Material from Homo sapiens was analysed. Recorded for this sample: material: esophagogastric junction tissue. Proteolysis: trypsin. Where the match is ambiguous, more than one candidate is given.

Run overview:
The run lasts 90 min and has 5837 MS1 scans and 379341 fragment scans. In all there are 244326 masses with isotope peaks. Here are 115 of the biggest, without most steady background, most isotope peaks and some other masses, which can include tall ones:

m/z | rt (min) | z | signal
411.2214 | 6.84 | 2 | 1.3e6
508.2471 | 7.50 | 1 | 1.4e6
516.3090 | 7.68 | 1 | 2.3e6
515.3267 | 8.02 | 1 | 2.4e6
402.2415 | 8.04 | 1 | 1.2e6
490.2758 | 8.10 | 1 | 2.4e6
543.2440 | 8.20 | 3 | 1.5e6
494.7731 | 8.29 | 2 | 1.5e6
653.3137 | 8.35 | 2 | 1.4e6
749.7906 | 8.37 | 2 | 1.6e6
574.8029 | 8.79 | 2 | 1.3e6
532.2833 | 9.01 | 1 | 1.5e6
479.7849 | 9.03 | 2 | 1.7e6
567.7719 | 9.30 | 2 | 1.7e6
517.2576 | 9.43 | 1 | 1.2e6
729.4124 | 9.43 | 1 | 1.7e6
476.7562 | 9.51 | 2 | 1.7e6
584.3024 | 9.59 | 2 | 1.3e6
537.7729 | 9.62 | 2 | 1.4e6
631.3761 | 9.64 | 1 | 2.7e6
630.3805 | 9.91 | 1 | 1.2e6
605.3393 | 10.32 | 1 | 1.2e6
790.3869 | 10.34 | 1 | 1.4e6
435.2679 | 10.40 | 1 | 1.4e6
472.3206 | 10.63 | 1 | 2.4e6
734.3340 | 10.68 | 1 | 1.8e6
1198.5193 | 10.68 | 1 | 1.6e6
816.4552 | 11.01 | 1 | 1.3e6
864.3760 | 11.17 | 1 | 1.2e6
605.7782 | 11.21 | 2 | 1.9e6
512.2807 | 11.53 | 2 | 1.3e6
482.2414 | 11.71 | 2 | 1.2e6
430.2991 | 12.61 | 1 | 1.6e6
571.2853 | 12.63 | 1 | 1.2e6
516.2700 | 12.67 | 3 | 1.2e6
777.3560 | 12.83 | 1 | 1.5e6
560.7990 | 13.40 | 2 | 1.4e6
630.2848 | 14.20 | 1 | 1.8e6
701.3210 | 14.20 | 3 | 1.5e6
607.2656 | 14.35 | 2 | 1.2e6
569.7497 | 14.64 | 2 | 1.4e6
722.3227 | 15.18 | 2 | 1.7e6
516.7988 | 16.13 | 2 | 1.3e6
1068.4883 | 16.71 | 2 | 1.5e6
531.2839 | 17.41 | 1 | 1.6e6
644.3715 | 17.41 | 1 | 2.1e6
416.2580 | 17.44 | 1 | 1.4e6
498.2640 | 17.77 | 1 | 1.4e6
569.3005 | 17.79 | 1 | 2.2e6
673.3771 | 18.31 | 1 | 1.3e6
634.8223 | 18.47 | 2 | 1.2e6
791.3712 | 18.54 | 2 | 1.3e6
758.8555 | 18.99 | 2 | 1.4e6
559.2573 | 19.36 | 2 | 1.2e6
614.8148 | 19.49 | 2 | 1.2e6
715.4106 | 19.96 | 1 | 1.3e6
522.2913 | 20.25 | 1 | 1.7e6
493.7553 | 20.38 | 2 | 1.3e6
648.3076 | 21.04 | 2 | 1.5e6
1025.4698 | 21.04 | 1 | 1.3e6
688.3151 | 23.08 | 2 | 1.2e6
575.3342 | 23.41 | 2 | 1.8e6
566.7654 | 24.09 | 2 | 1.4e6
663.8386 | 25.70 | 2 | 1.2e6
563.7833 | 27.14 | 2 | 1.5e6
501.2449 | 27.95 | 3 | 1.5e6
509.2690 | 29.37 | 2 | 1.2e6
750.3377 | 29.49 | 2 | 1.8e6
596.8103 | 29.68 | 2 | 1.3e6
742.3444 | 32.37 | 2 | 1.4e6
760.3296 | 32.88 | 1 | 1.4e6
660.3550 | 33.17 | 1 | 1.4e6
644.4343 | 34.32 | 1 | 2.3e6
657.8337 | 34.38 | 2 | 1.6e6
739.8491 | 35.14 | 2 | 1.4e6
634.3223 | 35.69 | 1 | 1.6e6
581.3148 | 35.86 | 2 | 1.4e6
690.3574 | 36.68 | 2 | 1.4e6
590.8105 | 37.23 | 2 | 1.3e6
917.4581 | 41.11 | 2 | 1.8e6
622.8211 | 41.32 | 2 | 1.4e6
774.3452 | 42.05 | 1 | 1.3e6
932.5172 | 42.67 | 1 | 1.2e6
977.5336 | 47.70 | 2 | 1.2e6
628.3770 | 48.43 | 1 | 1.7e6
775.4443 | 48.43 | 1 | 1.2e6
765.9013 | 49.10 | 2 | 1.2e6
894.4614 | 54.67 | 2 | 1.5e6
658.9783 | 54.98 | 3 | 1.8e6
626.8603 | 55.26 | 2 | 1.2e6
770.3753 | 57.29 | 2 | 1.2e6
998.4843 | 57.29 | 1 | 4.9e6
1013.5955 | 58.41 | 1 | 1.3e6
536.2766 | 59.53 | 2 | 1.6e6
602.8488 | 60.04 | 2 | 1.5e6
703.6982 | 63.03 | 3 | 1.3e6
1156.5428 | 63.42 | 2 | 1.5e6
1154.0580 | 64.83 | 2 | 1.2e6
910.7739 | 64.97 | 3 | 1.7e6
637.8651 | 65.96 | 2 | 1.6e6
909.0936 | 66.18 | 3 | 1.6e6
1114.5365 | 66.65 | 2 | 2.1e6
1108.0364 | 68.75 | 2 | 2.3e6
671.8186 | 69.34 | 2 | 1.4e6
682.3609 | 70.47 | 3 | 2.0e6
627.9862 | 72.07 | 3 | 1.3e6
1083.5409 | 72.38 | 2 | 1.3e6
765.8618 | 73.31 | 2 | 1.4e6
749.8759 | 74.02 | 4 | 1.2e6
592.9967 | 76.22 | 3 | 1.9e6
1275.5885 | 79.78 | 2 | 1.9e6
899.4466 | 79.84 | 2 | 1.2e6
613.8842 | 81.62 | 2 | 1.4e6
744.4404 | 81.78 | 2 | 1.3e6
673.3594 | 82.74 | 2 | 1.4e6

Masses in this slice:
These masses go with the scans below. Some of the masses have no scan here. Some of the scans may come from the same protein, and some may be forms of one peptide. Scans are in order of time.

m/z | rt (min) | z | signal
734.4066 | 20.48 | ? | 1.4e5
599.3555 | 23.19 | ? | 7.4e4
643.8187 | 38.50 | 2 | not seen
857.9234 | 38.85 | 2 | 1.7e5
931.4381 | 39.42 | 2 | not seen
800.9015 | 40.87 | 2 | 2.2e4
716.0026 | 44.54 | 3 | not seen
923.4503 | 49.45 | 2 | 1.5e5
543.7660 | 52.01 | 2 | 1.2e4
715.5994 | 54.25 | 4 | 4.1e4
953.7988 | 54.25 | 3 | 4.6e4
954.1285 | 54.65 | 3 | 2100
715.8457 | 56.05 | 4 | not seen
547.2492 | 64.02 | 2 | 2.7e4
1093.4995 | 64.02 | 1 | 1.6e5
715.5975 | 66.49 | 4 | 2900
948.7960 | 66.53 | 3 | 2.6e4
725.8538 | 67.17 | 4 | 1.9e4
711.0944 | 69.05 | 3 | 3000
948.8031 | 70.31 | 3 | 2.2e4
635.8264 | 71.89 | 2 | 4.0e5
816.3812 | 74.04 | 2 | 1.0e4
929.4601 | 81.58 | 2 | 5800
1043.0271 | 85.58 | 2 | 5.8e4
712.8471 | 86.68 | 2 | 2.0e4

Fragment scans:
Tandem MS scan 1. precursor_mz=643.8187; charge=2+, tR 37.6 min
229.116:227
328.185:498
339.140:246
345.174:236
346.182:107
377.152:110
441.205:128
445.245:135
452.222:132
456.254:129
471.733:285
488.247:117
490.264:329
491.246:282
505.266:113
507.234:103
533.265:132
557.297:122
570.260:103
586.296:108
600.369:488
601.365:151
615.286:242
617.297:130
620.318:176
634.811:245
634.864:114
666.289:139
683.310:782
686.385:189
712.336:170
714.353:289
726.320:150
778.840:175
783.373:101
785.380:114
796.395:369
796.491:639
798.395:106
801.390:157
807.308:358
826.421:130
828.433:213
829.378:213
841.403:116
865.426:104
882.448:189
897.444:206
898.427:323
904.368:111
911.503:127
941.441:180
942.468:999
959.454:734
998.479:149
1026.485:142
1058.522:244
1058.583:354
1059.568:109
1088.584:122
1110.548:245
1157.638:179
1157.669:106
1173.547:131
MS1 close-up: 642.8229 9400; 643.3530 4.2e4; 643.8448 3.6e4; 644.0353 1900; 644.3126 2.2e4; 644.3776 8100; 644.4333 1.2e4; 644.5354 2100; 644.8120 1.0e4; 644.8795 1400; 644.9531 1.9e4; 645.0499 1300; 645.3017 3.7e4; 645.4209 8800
Explained peaks: y4 (345.17), y7 +SHN (683.31), y8 +L (796.40), y9 +Y (959.45), y10 +V (1058.52), y11 +D (1173.55), b2 +LD (229.12), b3 +V (328.19), b4 +Y (491.25), b7 +LSH (828.43), b8 +N (942.47), b8^2 (471.73), b10 +PA (1110.55), y5-H2O (441.21), y7-NH3 (666.29), y9-H2O (941.44), prec-H2O^2 (634.81), internal SHN (339.14), internal LSHN (452.22)
Candidate: LDVYLSHNPAGT (near certain)

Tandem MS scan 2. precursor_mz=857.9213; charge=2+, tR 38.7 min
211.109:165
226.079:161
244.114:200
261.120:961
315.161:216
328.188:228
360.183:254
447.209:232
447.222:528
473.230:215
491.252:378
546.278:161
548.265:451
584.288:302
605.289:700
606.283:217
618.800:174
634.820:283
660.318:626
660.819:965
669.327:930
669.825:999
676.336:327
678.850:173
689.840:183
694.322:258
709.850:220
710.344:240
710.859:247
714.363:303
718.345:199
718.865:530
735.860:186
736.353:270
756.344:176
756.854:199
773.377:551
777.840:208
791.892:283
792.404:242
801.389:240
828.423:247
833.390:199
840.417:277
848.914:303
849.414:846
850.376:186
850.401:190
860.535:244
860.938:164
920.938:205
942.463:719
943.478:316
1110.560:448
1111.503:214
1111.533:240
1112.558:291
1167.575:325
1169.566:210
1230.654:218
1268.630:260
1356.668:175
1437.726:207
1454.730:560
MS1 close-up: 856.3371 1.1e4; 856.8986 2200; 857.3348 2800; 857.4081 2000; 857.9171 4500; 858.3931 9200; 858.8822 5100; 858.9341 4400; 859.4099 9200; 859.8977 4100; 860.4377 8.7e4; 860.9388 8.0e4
Compared with scan 1, the neutral mass is about 428.21 Da heavier. Shared peaks include that scan's b3, b4, b7, b8 and b10. Shifted by that mass: that scan's y4 to 773.38 (y8 here), y7 to 1111.50 (y11 here).
Explained peaks: y2 +QN (261.12), y3 +V (360.18), y4 +S (447.22), y5 +T (548.27), y6 +G (605.29), y7 +A (676.34), y8 +P (773.38), y11 +SHN (1111.50), y13^2 +YL (694.32), y15^2 +DV (801.39), b3 +LDV (328.19), b4 +Y (491.25), b7 +LSH (828.42), b8 +N (942.46), b10 +PA (1110.56), b11 +G (1167.58), b11^2 (584.29), b12 +T (1268.63), b12^2 (634.82), b14 +SV (1454.73), b15^2 +Q (791.89), y8-NH3 (756.34), b2-H2O (211.11), b13-H2O^2 (669.33), b13-NH3^2 (669.83), b14-NH3 (1437.73), b14-H2O^2 (718.87), prec-H2O^2 (848.91), prec-NH3^2 (849.41)
Candidate: LDVYLSHNPAGTSVQN (near certain)

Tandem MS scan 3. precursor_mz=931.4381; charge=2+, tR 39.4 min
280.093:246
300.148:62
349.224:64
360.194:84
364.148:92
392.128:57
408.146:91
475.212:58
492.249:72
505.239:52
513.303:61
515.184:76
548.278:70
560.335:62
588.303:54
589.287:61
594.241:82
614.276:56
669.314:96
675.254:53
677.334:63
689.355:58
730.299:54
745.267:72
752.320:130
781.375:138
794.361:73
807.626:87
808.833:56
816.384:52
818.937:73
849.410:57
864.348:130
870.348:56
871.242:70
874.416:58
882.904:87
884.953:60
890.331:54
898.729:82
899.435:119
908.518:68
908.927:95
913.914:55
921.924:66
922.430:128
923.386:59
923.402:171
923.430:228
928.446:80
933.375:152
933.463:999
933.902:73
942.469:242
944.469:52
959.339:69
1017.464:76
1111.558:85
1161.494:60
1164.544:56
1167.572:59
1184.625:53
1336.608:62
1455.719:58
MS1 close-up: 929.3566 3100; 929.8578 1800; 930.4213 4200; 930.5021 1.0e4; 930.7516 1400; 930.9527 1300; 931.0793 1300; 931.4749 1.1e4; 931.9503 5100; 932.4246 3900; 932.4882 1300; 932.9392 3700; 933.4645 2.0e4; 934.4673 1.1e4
Relative to scan 2, the neutral mass is about 147.03 Da heavier. Recurring here: scan 2's b8 and b11. Moved by the same mass: scan 2's y6 to 752.32 (y7 here).
Explained peaks: y2 +NM(ox) (280.09), y7 (752.32), b8 (942.47), b11 +PAG (1167.57), prec-H2O^2 (922.43)
Candidate: LDVYLSHNPAGTSVQNM(ox) (likely)

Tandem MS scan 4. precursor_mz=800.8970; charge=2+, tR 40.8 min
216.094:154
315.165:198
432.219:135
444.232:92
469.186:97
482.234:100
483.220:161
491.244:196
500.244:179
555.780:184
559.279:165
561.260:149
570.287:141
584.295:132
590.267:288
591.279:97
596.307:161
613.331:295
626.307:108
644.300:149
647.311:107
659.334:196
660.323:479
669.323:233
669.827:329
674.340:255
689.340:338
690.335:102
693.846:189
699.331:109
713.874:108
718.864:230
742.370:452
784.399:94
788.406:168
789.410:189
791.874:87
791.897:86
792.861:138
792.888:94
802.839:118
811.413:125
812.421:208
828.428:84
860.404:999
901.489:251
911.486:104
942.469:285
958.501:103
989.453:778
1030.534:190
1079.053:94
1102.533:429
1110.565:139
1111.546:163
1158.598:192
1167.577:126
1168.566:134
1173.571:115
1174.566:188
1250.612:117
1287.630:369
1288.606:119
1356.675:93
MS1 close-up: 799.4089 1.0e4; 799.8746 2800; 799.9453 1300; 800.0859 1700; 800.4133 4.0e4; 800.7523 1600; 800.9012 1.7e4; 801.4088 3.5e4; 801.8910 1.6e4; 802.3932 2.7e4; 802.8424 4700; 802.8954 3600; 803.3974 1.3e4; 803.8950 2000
Explained peaks: y7 (659.33), b4 (491.24), b7 +LSH (828.43), b8 +N (942.47), b10 +PA (1110.57), b10^2 (555.78), b11 +G (1167.58), b11^2 (584.30), y3-H2O (315.17), b12-H2O (1250.61), b12-NH3^2 (626.31), b13-H2O^2 (669.32), b13-NH3^2 (669.83), b14-H2O^2 (718.86), prec-H2O^2 (791.90)
Candidate: LDVYLSHNPAGTSVQ (toss-up)

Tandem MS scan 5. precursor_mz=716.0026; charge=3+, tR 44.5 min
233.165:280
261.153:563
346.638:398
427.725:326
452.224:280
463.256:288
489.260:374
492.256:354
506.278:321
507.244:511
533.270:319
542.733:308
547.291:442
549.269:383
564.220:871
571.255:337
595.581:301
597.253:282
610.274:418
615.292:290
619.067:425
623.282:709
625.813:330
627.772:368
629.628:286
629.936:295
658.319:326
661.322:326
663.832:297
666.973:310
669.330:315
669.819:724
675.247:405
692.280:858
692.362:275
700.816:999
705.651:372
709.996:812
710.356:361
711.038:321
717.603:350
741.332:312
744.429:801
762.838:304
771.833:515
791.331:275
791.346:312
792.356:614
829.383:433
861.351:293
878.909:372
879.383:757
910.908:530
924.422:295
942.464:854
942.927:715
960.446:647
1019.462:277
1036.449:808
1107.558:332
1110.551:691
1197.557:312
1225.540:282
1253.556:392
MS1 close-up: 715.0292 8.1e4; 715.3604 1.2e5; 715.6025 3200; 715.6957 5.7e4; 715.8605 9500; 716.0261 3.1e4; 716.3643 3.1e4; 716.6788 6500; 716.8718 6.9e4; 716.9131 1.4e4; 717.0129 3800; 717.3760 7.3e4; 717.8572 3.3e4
Against scan 2, this peptide measures about 431.16 Da heavier. Recurring here: scan 2's b8 and b10. Shifted by that mass: scan 2's y2 to 692.28 (y5 here), y3 to 791.35 (y6 here), y6 to 1036.45 (y9 here).
Explained peaks: y4 (564.22), y5 +Q (692.28), y6 +V (791.35), y9 +GTS (1036.45), y14^2 (771.83), b8 (942.46), b10 +PA (1110.55), y5-NH3 (675.25), y7-NH3 (861.35), y14-H2O^2 (762.84), b12-H2O^2 (625.81), b13-H2O^2 (669.33), b13-NH3^2 (669.82), prec-H2O^3 (710.00), internal LSHN (452.22), internal VYLS (463.26)
Candidate: LDVYLSHNPAGTSVQNM(ox)FH (very likely)

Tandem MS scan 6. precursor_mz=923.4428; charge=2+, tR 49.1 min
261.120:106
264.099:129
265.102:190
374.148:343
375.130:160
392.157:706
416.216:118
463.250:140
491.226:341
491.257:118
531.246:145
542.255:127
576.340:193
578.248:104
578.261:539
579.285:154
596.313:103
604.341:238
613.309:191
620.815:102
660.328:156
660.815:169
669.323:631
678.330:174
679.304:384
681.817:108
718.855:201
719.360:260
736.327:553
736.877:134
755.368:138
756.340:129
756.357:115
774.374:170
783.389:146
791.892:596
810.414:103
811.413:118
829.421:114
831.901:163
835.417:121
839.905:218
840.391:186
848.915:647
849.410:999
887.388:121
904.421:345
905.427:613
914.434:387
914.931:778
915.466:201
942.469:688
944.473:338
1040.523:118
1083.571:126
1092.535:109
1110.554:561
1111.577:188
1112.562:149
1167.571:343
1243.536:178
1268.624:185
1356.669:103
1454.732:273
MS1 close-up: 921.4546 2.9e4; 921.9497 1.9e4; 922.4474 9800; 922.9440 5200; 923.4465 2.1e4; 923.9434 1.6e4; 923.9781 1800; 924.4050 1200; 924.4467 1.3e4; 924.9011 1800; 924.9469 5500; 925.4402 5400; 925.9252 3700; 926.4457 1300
Against scan 2, this peptide measures about 131.04 Da heavier. Recurring here: that scan's b4, b8, b10, b11, b12, b14 and b15^2. Moved by the same mass: scan 2's y2 to 392.16 (y3 here), y3 to 491.23 (y4 here), y4 to 578.26 (y5 here), y5 to 679.30 (y6 here), y6 to 736.33 (y7 here).
Explained peaks: y2 +NM (264.10), y3 +Q (392.16), y4 +V (491.23), y5 +S (578.26), y6 +T (679.30), y7 +G (736.33), y9 +PA (904.42), b4 (491.26), b5 +L (604.34), b8 +SHN (942.47), b10 +PA (1110.55), b11 +G (1167.57), b12 +T (1268.62), b13^2 +S (678.33), b14 +V (1454.73), b15^2 +Q (791.89), b16^2 +N (848.92), y3-H2O (374.15), y3-NH3 (375.13), y9-NH3 (887.39), b7-H2O (810.41), b10-H2O (1092.54), b13-H2O^2 (669.32), b14-H2O^2 (718.86), b14-NH3^2 (719.36), b15-NH3^2 (783.39), b16-H2O^2 (839.91), b16-NH3^2 (840.39), a4 (463.25), a5 (576.34), prec-H2O^2 (914.43), prec-NH3^2 (914.93), b16^2 isotope (849.41)
Candidate: LDVYLSHNPAGTSVQNM (near certain)

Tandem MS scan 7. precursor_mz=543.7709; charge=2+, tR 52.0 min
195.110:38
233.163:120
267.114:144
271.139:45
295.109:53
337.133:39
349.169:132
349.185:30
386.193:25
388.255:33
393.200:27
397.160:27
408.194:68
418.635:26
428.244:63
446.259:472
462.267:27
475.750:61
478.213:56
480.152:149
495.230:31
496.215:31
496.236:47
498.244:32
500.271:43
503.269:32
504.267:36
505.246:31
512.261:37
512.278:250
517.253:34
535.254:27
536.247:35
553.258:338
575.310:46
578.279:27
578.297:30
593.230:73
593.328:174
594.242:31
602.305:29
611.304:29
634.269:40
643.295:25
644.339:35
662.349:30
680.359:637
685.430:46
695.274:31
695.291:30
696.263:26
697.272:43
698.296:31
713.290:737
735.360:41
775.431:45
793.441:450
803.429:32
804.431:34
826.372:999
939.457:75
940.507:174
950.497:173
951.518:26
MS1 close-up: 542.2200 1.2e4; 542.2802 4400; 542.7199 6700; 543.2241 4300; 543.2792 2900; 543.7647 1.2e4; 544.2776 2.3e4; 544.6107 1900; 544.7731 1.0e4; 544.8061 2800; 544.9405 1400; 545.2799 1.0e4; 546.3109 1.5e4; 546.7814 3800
Explained peaks: y3 +DSK (349.17), y4 +F (496.24), y5 +G (553.26), y6 +C(cam) (713.29), y7 +I (826.37), y8 +I (939.46), y6-H2O (695.27), y6-NH3 (696.26), a2 (233.16), prec-NH3^2 (535.25), internal IC(cam)GF (478.21), internal C(cam)GFD (480.15)
Candidate: FIIC(cam)GFDSK (near certain)

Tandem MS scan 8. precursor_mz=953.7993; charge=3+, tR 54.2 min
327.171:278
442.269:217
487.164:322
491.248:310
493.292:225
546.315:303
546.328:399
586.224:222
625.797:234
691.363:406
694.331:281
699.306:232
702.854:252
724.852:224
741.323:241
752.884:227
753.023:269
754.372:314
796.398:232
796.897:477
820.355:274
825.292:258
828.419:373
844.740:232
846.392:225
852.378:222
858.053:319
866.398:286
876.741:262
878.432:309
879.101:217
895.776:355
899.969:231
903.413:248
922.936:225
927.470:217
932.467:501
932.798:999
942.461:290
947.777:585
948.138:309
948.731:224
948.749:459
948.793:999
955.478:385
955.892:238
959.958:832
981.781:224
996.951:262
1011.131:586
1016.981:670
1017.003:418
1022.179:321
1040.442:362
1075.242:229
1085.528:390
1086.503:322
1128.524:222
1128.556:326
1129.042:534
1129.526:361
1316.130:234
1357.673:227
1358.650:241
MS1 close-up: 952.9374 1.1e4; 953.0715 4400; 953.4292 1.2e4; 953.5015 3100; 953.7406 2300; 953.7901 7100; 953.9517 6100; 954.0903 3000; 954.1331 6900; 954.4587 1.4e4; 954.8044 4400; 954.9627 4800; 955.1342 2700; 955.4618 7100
Relative to scan 2, the neutral mass is about 1144.55 Da heavier. Shared peaks include that scan's b4, b7 and b8.
Explained peaks: y5 (546.33), y12^2 (752.88), y13^2 +S (796.40), y20^2 (1128.52), y22^3 +YL (844.74), y23^2 +V (1316.13), b4 (491.25), b6 +LS (691.36), b7 +H (828.42), b8 +N (942.46), y11-H2O^2 (694.33), prec-CH4SO^3 (932.47), prec-NH3^3 (948.14), prec-CH4SO^3 isotope (932.80)
Candidate: LDVYLSHNPAGTSVQNM(ox)FHWTQAVK (very likely)

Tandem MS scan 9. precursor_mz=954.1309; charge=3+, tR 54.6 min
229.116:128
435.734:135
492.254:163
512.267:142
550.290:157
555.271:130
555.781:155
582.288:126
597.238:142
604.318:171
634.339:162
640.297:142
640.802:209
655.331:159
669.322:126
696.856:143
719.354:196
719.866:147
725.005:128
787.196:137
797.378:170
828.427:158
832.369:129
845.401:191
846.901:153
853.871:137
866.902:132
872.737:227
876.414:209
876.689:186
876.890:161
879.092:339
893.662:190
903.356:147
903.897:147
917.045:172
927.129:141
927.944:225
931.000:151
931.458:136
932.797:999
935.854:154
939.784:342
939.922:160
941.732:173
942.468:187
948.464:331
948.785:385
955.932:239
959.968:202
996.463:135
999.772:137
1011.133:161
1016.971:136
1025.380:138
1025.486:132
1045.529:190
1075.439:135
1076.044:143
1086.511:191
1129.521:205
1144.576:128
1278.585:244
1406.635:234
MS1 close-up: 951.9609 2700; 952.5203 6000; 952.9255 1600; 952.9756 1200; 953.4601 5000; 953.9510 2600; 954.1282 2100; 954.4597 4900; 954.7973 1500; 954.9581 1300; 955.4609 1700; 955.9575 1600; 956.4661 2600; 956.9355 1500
Explained peaks: no assignments
Candidate: unassigned

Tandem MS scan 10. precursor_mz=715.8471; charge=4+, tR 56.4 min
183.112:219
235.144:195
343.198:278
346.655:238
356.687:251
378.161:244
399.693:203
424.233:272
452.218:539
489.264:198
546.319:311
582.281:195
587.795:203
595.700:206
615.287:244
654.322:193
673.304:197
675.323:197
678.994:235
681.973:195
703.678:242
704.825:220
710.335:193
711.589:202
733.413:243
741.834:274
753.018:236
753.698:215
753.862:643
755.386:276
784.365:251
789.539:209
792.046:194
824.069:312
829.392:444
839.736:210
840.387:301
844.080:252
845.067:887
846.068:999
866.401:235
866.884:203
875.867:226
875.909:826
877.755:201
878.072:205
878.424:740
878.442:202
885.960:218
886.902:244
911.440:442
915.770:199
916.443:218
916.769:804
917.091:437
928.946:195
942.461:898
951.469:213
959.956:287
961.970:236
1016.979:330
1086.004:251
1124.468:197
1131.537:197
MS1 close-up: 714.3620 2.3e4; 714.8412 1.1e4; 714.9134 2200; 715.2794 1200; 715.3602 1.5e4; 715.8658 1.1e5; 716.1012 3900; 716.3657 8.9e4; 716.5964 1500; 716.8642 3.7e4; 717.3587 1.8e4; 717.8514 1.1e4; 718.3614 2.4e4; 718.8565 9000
Explained peaks: y5 (546.32), y9^2 (582.28), y15^2 (875.91), y16^2 +A (911.44), y17^2 +P (959.96), y18^2 +N (1016.98), y20^3 +SH (753.02), y22^3 +YL (845.07), y24^3 +DV (916.44), b8 (942.46), b19^3 (710.34), prec-NH3^4 (711.59)
Candidate: LDVYLSHNPAGTSVQN(deam)M(ox)FHWTQAVK (long shot) or LDVYLSHNPAGTSVQ(deam)NM(ox)FHWTQAVK (long shot)
Same sequence; the site is what is uncertain.

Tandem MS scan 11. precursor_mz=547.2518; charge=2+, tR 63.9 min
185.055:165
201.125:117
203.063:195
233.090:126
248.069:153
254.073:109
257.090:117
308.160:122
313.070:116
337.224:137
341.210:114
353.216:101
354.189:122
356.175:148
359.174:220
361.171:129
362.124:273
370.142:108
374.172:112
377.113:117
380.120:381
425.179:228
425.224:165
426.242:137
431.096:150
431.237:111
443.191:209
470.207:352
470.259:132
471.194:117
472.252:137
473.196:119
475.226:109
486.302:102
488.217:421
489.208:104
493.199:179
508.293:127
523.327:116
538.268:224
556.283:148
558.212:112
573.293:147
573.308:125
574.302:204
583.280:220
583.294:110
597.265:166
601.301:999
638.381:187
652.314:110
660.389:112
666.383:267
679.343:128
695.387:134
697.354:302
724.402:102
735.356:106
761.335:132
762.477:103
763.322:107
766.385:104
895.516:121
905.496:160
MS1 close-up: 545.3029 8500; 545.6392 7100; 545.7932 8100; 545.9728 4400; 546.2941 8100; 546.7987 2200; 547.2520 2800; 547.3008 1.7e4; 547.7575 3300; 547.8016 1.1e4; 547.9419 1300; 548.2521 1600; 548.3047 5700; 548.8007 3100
Explained peaks: y3 +C(cam)SN (380.12), y4 +L (493.20), b3 +EML (374.17), b4 +N (488.22), b5 +L (601.30), y2-NH3 (203.06), b4-H2O (470.21), b4-NH3 (471.19), b5-H2O (583.29), b6-NH3 (697.35), a2 (233.09), internal MLN (359.17), internal MLNL (472.25)
Candidate: EMLNLLC(cam)SN (very likely)

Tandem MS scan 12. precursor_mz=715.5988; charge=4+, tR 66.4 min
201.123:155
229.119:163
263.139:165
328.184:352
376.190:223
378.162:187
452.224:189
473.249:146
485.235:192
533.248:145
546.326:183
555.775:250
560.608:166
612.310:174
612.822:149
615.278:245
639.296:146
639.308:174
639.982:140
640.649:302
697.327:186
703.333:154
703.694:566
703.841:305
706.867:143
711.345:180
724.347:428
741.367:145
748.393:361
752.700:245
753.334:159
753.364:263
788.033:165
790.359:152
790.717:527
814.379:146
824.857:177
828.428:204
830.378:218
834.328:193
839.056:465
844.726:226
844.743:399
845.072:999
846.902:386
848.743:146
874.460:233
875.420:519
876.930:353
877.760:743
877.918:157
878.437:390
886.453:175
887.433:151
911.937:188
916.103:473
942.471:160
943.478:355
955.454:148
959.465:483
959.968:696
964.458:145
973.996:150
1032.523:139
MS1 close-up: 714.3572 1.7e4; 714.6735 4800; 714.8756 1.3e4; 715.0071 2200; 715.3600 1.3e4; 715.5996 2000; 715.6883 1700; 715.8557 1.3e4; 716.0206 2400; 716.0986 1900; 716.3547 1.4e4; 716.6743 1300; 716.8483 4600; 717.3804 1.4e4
Same neutral mass as scan 8, at another charge, but 12 min later. Recurring here: scan 8's b7, b8, y5 and y22^3.
Explained peaks: y5 (546.33), y10^2 (639.31), y11^2 +Q (703.33), y14^2 +TSV (846.90), y15^2 +G (875.42), y17^2 +PA (959.47), y17^3 (639.98), y20^3 +SHN (752.70), y22^3 +YL (844.74), y23^3 +V (877.76), y24^3 +D (916.10), b2 +LD (229.12), b3 +V (328.18), b7 (828.43), b8 +N (942.47), b10^2 +PA (555.78), a2 (201.12), prec-NH3^4 (711.35), internal LSHN (452.22), y22^3 isotope (845.07), y17^2 isotope (959.97)
Candidate: LDVYLSHNPAGTSVQNM(ox)FHWTQAVK (very likely) or LDVYLSHNPAGTSVQNMFHW(ox)TQAVK (long shot)
Same sequence; the site is what is uncertain.

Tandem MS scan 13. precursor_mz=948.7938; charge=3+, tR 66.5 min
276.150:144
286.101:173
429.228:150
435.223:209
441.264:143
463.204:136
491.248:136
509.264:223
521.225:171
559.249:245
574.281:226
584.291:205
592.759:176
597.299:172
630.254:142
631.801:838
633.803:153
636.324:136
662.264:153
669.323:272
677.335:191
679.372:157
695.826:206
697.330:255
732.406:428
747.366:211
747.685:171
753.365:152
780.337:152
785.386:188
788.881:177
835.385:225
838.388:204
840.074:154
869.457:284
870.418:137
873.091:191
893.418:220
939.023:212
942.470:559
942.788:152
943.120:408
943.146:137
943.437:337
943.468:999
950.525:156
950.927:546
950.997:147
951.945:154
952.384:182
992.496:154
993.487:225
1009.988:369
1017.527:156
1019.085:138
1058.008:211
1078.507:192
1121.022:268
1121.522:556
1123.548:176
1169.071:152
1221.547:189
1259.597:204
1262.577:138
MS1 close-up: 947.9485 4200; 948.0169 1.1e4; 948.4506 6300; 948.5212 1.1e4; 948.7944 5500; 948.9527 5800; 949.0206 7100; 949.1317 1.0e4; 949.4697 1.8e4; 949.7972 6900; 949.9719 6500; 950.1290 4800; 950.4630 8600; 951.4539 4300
Compared with scan 12, the neutral mass is about 15.01 Da lighter. The peaks in common include scan 12's b8. Moved by the same mass, divided by the ion's charge: scan 12's y10^2 to 631.80, y11^2 to 695.83, y17^2 to 951.95.
Explained peaks: y6 (732.41), y7 +H (869.46), y9^2 +MF (574.28), y10 +N(deam) (1262.58), y10^2 (631.80), y11^2 +Q (695.83), y13^2 +SV (788.88), y17^2 (951.95), y20^2 +SHN (1121.02), b4 (491.25), b8 (942.47), b11^2 +PAG (584.29), y17-NH3^2 (943.44), y21-NH3^2 (1169.07), b13-H2O^2 (669.32), prec-H2O^3 (942.79), prec-NH3^3 (943.12), y20^2 isotope (1121.52)
Candidate: LDVYLSHNPAGTSVQN(deam)MFHWTQAVK (likely)

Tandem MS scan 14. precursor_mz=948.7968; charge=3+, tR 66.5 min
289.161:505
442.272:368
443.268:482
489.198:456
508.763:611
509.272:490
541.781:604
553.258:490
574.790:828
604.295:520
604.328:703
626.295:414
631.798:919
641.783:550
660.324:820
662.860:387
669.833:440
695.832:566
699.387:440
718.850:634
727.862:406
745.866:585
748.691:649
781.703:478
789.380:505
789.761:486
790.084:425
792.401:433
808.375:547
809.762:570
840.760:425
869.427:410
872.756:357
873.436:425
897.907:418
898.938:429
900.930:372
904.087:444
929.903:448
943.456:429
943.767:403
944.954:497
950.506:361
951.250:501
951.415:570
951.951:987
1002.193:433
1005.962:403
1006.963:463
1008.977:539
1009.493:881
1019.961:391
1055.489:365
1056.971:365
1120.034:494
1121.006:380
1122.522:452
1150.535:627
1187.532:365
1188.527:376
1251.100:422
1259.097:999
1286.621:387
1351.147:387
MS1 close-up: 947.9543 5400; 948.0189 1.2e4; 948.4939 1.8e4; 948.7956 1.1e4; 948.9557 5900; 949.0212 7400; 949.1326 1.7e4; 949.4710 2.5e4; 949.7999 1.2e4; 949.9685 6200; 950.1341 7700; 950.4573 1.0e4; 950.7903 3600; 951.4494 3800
Explained peaks: y8^2 (508.76), y10^2 +N(deam)M (631.80), y11^2 +Q (695.83), y17^2 (951.95), y18^2 +N (1008.98), y20^2 +SH (1121.01), y22^2 +YL (1259.10), y23^3 +V (872.76), b5 (604.33), b14^2 (727.86), b19^2 (1056.97), y17-NH3^2 (943.46), b11-NH3 (1150.54), b12-NH3^2 (626.30), b14-H2O^2 (718.85)
Candidate: LDVYLSHNPAGTSVQN(deam)MFHWTQAVK (long shot) or LDVYLSHN(deam)PAGTSVQNMFHWTQAVK (long shot) or LDVYLSHNPAGTSVQ(deam)NMFHWTQAVK (long shot)
Same sequence; the site is what is uncertain.

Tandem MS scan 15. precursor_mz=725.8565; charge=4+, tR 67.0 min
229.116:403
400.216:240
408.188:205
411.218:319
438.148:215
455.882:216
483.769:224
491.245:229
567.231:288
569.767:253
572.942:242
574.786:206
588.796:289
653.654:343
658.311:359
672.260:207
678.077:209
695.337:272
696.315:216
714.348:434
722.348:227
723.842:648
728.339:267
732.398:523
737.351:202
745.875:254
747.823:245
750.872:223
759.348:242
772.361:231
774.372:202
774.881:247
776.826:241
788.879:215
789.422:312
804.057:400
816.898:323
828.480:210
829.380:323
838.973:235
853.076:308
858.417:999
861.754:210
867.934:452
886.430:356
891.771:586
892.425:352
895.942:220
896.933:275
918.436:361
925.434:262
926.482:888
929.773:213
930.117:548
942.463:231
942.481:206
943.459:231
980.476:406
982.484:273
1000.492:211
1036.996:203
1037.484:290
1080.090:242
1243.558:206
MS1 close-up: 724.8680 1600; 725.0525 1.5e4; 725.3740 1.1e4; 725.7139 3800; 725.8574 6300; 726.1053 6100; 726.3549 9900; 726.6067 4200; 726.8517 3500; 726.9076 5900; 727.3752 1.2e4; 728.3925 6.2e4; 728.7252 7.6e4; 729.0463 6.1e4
Compared with scan 8, this peptide measures about 41.02 Da heavier. The peaks in common include that scan's b4 and b8. Moved by the same mass, divided by the ion's charge: that scan's y13^2 to 816.90, y22^3 to 858.42.
Explained peaks: y6 (732.40), y7 +H(cam) (926.48), y11^2 (723.84), y13^2 +SV (816.90), y15^2 +GT (895.94), y17^3 +PA (653.65), y18^2 +N (1037.00), y19^3 +H (737.35), y21^3 +LS (804.06), y22^3 +Y (858.42), y24^3 +DV (929.77), b2 +LD (229.12), b4 +VY (491.25), b8 (942.46), b8-NH3 (925.43), internal TQAV (400.22), b8 isotope (943.46)
Candidate: LDVYLSHNPAGTSVQNMFH(cam)WTQAVK (likely)

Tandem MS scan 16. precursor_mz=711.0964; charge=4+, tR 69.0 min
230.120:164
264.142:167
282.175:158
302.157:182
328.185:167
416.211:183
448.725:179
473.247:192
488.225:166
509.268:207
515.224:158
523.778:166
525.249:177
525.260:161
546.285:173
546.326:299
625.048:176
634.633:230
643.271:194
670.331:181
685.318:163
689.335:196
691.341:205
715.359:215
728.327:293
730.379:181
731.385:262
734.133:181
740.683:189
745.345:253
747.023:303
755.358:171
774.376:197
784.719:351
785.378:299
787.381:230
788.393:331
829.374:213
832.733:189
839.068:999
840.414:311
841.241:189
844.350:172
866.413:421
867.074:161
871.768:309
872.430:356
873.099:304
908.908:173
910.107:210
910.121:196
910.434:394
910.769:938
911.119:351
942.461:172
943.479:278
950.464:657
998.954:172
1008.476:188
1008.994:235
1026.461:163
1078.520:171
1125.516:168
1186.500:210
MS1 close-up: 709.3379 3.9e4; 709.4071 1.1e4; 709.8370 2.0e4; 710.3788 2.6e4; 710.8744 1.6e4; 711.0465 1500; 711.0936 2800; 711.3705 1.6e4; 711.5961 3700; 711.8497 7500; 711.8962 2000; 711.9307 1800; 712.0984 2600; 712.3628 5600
Explained peaks: y5 (546.33), y13^2 (787.38), y13^3 (525.26), y15^2 +GT (866.41), y17^2 +PA (950.46), y23^3 (871.77), y24^3 +D (910.11), b3 +LDV (328.19), b8 (942.46), y18-NH3^2 (998.95), b4-H2O (473.25), b15-NH3^2 (774.38), y24^3 isotope (910.43), y24^3 2nd isotope (910.77)
Candidate: LDVYLSHNPAGTS(-h2o)VQNM(ox)FHWTQAVK (long shot) or LDVYLSHNPAGT(-h2o)SVQNM(ox)FHWTQAVK (long shot)
Same sequence; the site is what is uncertain.

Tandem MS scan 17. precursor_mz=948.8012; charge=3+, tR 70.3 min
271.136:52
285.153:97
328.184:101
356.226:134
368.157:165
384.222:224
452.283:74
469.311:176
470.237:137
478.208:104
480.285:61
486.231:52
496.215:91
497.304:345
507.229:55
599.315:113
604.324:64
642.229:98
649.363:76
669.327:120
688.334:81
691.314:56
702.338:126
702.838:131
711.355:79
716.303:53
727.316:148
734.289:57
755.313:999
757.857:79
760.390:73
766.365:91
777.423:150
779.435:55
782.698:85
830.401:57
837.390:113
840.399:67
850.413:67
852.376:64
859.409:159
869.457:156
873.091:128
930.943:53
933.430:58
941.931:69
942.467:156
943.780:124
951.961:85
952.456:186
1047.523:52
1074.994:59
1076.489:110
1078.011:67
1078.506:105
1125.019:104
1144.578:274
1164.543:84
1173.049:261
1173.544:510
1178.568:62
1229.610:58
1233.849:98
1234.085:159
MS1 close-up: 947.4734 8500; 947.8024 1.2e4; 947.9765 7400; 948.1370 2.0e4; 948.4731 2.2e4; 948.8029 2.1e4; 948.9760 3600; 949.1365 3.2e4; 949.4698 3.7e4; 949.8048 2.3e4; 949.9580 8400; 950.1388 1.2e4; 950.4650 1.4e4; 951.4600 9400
Explained peaks: y7 (869.46), b3 +LDV (328.18), b5 +YL (604.32), b8 +SHN (942.47), y14-NH3^2 (830.40), b13-H2O^2 (669.33), b16-NH3^2 (840.40)
Candidate: LDVYLSHNPAGTSVQNMFHWTQAVK selected as M+1 (long shot) or LDVYLSHNPAGTSVQN(deam)MFHWTQAVK (long shot) or LDVYLSHNPAGTSVQ(deam)NMFHWTQAVK (long shot)

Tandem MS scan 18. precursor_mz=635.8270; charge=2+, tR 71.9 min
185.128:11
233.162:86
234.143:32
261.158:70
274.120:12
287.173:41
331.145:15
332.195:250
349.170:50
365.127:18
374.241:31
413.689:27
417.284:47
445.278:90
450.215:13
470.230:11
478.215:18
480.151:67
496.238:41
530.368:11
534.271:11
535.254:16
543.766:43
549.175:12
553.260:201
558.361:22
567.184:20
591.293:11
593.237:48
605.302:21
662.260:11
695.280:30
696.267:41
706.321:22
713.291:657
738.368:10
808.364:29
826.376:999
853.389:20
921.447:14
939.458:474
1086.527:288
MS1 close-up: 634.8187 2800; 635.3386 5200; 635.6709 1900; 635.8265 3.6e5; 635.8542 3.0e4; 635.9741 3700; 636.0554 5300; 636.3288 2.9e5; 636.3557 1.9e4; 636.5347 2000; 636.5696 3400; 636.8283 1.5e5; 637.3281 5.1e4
Against scan 7, this peptide measures about 184.11 Da heavier. Shared peaks include that scan's y3, y4, y5, y6, y7 and y8.
Explained peaks: y2 +SK (234.14), y3 +D (349.17), y4 +F (496.24), y5 +G (553.26), y6 +C(cam) (713.29), y7 +I (826.38), y7^2 (413.69), y8 +I (939.46), y8^2 (470.23), y9 +F (1086.53), y9^2 (543.77), b2 +AL (185.13), b3 +F (332.20), b4 +I (445.28), b5 +I (558.36), y5-H2O (535.25), y6-H2O (695.28), y6-NH3 (696.27), y7-H2O (808.36), y8-H2O (921.45), y10-H2O^2 (591.29), a4 (417.28), a5 (530.37), internal LF-CO (233.16), internal LF (261.16), internal IC(cam) (274.12), internal C(cam)GF (365.13), internal LFI (374.24), internal C(cam)GFD (480.15), internal FIIC(cam) (534.27)
Candidate: ALFIIC(cam)GFDSK (near certain)

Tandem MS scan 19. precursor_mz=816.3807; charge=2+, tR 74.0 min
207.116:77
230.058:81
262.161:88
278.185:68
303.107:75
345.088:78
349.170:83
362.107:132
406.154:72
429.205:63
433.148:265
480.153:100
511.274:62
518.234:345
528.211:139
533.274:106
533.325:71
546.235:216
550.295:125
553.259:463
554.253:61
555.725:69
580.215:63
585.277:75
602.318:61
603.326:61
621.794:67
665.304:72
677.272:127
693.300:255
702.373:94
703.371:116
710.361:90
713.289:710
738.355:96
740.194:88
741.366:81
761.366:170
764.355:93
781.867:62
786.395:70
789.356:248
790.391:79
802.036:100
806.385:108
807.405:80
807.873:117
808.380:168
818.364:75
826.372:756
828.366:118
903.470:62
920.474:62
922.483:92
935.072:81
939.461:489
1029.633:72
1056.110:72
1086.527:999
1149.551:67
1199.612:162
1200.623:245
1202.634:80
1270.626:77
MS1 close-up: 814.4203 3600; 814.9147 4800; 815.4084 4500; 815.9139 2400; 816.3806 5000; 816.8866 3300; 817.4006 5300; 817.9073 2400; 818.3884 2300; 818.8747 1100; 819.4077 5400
Compared with scan 18, the neutral mass is about 361.11 Da heavier. The peaks in common include scan 18's y3, y5, y6, y7, y8 and y9. Moved by the same mass: that scan's b2 to 546.24 (b5 here), b3 to 693.30 (b6 here), b4 to 806.39 (b7 here).
Explained peaks: y3 +DSK (349.17), y5 +GF (553.26), y6 +C(cam) (713.29), y7 +I (826.37), y8 +I (939.46), y9 +F (1086.53), y10 +L (1199.61), b3 +C(cam)SN (362.11), b4 +A (433.15), b5 +L (546.24), b6 +F (693.30), b7 +I (806.39), b2-H2O (230.06), b3-NH3 (345.09), b7-NH3 (789.36), a5 (518.23), a6 (665.30), prec-NH3^2 (807.87), internal C(cam)GFD (480.15), prec-NH3^2 isotope (808.38)
Candidate: C(cam)SNALFIIC(cam)GFDSK (near certain)

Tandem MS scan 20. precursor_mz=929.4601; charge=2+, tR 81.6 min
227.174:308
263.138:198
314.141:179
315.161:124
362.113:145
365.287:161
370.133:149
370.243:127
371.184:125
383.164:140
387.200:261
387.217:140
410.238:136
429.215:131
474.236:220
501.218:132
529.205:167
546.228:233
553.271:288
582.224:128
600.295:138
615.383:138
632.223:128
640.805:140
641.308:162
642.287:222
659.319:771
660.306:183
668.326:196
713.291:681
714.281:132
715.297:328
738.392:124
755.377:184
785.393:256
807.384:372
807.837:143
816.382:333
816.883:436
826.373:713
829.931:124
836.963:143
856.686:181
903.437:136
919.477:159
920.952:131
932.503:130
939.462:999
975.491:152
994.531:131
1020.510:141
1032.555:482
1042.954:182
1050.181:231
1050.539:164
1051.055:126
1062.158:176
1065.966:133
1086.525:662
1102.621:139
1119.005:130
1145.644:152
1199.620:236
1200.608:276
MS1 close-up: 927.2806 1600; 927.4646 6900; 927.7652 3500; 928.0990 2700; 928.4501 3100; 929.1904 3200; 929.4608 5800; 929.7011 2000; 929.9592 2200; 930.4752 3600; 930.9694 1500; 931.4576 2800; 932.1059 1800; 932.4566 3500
Compared with scan 19, the neutral mass is about 226.16 Da heavier. The peaks in common include scan 19's y5, y6, y7, y8, y9 and y10. Moved by the same mass: scan 19's b4 to 659.32 (b6 here), b6 to 919.48 (b8 here), b7 to 1032.56 (b9 here).
Explained peaks: y5 (553.27), y6 +C(cam) (713.29), y7 +I (826.37), y8 +I (939.46), y9 +F (1086.53), y10 +L (1199.62), y14^2 (816.38), b2 +LL (227.17), b3 +C(cam) (387.20), b4 +S (474.24), b6 +NA (659.32), b8 +LF (919.48), b9 +I (1032.56), b10 +I (1145.64), y14-H2O^2 (807.38), b6-H2O (641.31), b6-NH3 (642.29), b7-NH3 (755.38), prec-NH3^2 (920.95), internal C(cam)SN (362.11), y14^2 isotope (816.88)
Candidate: LLC(cam)SNALFIIC(cam)GFDSK (near certain)

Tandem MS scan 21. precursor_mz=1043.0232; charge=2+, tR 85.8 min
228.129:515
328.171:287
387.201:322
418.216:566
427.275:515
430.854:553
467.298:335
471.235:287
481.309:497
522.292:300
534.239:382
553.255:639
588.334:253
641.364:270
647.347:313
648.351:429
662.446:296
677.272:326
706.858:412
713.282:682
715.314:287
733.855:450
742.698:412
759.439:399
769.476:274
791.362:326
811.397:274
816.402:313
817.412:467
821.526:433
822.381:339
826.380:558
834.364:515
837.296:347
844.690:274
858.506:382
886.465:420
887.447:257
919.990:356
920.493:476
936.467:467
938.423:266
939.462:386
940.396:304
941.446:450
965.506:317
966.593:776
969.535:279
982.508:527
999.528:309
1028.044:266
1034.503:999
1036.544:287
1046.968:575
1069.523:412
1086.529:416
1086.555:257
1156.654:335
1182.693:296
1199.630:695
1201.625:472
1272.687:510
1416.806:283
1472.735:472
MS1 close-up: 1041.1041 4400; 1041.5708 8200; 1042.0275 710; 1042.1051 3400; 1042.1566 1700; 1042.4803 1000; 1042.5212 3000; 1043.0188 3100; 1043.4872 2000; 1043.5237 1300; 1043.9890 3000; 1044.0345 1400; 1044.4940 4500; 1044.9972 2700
Relative to scan 20, the neutral mass is about 227.13 Da heavier. Shared peaks include scan 20's y6, y7, y8, y9 and y10.
Explained peaks: y5 (553.26), y6 +C(cam) (713.28), y7 +I (826.38), y8 +I (939.46), y9 +F (1086.53), y10 +L (1199.63), b9 (999.53), y9-NH3 (1069.52), b9-NH3 (982.51), prec-NH3^2 (1034.50)
Candidate: LNLLC(cam)SNALFIIC(cam)GFDSK (very likely)

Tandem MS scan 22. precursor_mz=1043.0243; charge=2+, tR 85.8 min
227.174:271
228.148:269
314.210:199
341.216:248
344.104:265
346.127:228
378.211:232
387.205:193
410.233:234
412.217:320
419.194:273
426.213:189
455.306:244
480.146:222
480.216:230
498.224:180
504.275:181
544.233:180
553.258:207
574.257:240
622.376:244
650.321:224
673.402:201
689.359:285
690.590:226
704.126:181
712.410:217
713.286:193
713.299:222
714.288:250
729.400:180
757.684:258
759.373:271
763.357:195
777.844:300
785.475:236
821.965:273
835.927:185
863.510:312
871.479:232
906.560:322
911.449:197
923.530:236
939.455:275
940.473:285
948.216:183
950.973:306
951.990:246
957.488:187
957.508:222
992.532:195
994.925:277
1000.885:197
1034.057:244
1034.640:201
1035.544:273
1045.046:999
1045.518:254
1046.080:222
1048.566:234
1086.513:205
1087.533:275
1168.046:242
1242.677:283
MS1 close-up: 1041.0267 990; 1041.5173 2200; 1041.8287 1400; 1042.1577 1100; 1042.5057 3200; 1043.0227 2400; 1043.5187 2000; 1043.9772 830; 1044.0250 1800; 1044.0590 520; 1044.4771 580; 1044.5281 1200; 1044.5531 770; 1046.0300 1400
Same precursor as scan 21 and at about the same time. Recurring here: that scan's y5, y6, y8 and y9.
Explained peaks: y5 (553.26), y6 +C(cam) (713.29), y8 +II (939.46), y9 +F (1086.51), b3 +LNL (341.22)
Candidate: LNLLC(cam)SNALFIIC(cam)GFDSK (likely)

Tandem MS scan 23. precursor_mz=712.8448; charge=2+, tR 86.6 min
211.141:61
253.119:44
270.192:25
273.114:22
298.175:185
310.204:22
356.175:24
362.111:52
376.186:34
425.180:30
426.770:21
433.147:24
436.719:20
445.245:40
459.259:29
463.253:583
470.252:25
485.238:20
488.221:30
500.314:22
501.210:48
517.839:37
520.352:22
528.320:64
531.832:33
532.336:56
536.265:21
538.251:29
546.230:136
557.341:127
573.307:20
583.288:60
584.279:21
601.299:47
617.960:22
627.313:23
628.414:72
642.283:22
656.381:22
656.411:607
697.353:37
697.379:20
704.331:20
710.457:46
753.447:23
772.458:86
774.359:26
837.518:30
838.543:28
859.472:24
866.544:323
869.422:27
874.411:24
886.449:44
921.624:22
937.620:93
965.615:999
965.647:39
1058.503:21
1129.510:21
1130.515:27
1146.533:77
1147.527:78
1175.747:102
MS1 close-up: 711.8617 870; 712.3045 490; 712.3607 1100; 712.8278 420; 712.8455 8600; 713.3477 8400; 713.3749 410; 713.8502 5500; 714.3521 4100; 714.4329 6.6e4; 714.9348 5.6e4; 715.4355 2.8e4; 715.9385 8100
Explained peaks: b4 (488.22), b5 +L (601.30), b7 +LC(cam) (874.41), b10 +SNA (1146.53), b5-H2O (583.29), b5-NH3 (584.28), b6-NH3 (697.35), b10-NH3 (1129.51), a5 (573.31), prec-NH3^2 (704.33), b10-NH3 isotope (1130.52), b10 isotope (1147.53)
Candidate: EMLNLLC(cam)SNALF (likely)

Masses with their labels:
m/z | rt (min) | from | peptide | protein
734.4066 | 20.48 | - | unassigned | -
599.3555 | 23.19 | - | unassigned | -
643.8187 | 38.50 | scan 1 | LDVYLSHNPAGT | LIPF (or a close relative)
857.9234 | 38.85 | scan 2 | LDVYLSHNPAGTSVQN | LIPF (or a close relative)
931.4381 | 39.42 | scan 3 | LDVYLSHNPAGTSVQNM(ox) (uncertain) | LIPF (or a close relative), if the peptide is right
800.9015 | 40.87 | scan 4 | LDVYLSHNPAGTSVQ (only a guess) | LIPF (or a close relative), if the peptide is right
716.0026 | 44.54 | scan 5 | LDVYLSHNPAGTSVQNM(ox)FH | LIPF
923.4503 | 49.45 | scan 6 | LDVYLSHNPAGTSVQNM | LIPF (or a close relative)
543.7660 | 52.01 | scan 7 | FIIC(cam)GFDSK | LIPF
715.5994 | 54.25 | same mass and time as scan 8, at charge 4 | LDVYLSHNPAGTSVQNM(ox)FHWTQAVK | LIPF
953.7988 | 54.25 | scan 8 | LDVYLSHNPAGTSVQNM(ox)FHWTQAVK | LIPF
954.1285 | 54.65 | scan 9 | unassigned | -
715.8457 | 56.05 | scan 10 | LDVYLSHNPAGTSVQN(deam)M(ox)FHWTQAVK (only a guess) | LIPF, if the peptide is right
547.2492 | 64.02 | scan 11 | EMLNLLC(cam)SN | LIPF
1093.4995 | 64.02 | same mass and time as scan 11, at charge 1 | EMLNLLC(cam)SN | LIPF
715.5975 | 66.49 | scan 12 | LDVYLSHNPAGTSVQNM(ox)FHWTQAVK (site uncertain) | LIPF
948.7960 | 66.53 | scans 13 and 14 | LDVYLSHNPAGTSVQN(deam)MFHWTQAVK (uncertain) | LIPF, if the peptide is right
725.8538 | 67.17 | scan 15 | LDVYLSHNPAGTSVQNMFH(cam)WTQAVK (uncertain) | LIPF, if the peptide is right
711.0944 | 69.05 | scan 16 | LDVYLSHNPAGTS(-h2o)VQNM(ox)FHWTQAVK (only a guess) | LIPF, if the peptide is right
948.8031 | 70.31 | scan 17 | LDVYLSHNPAGTSVQNMFHWTQAVK selected as M+1 (only a guess) | LIPF, if the peptide is right
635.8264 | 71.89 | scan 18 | ALFIIC(cam)GFDSK | LIPF
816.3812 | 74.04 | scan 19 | C(cam)SNALFIIC(cam)GFDSK | LIPF
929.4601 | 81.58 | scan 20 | LLC(cam)SNALFIIC(cam)GFDSK | LIPF
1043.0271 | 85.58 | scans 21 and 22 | LNLLC(cam)SNALFIIC(cam)GFDSK | LIPF
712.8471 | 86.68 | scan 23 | EMLNLLC(cam)SNALF (uncertain) | LIPF, if the peptide is right

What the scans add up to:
- Scans 1, 2, 5, 6, 7, 8, 11, 12, 18, 19, 20 and 21: 11 peptides of Gastric triacylglycerol lipase (LIPF, P07098). These scans cover residues 249-268 and 275-299 of its 398 residues. 3 of the peptides could also come from a close relative. Scans 3, 4, 10, 13, 14, 15, 16, 17, 22 and 23 may belong here too.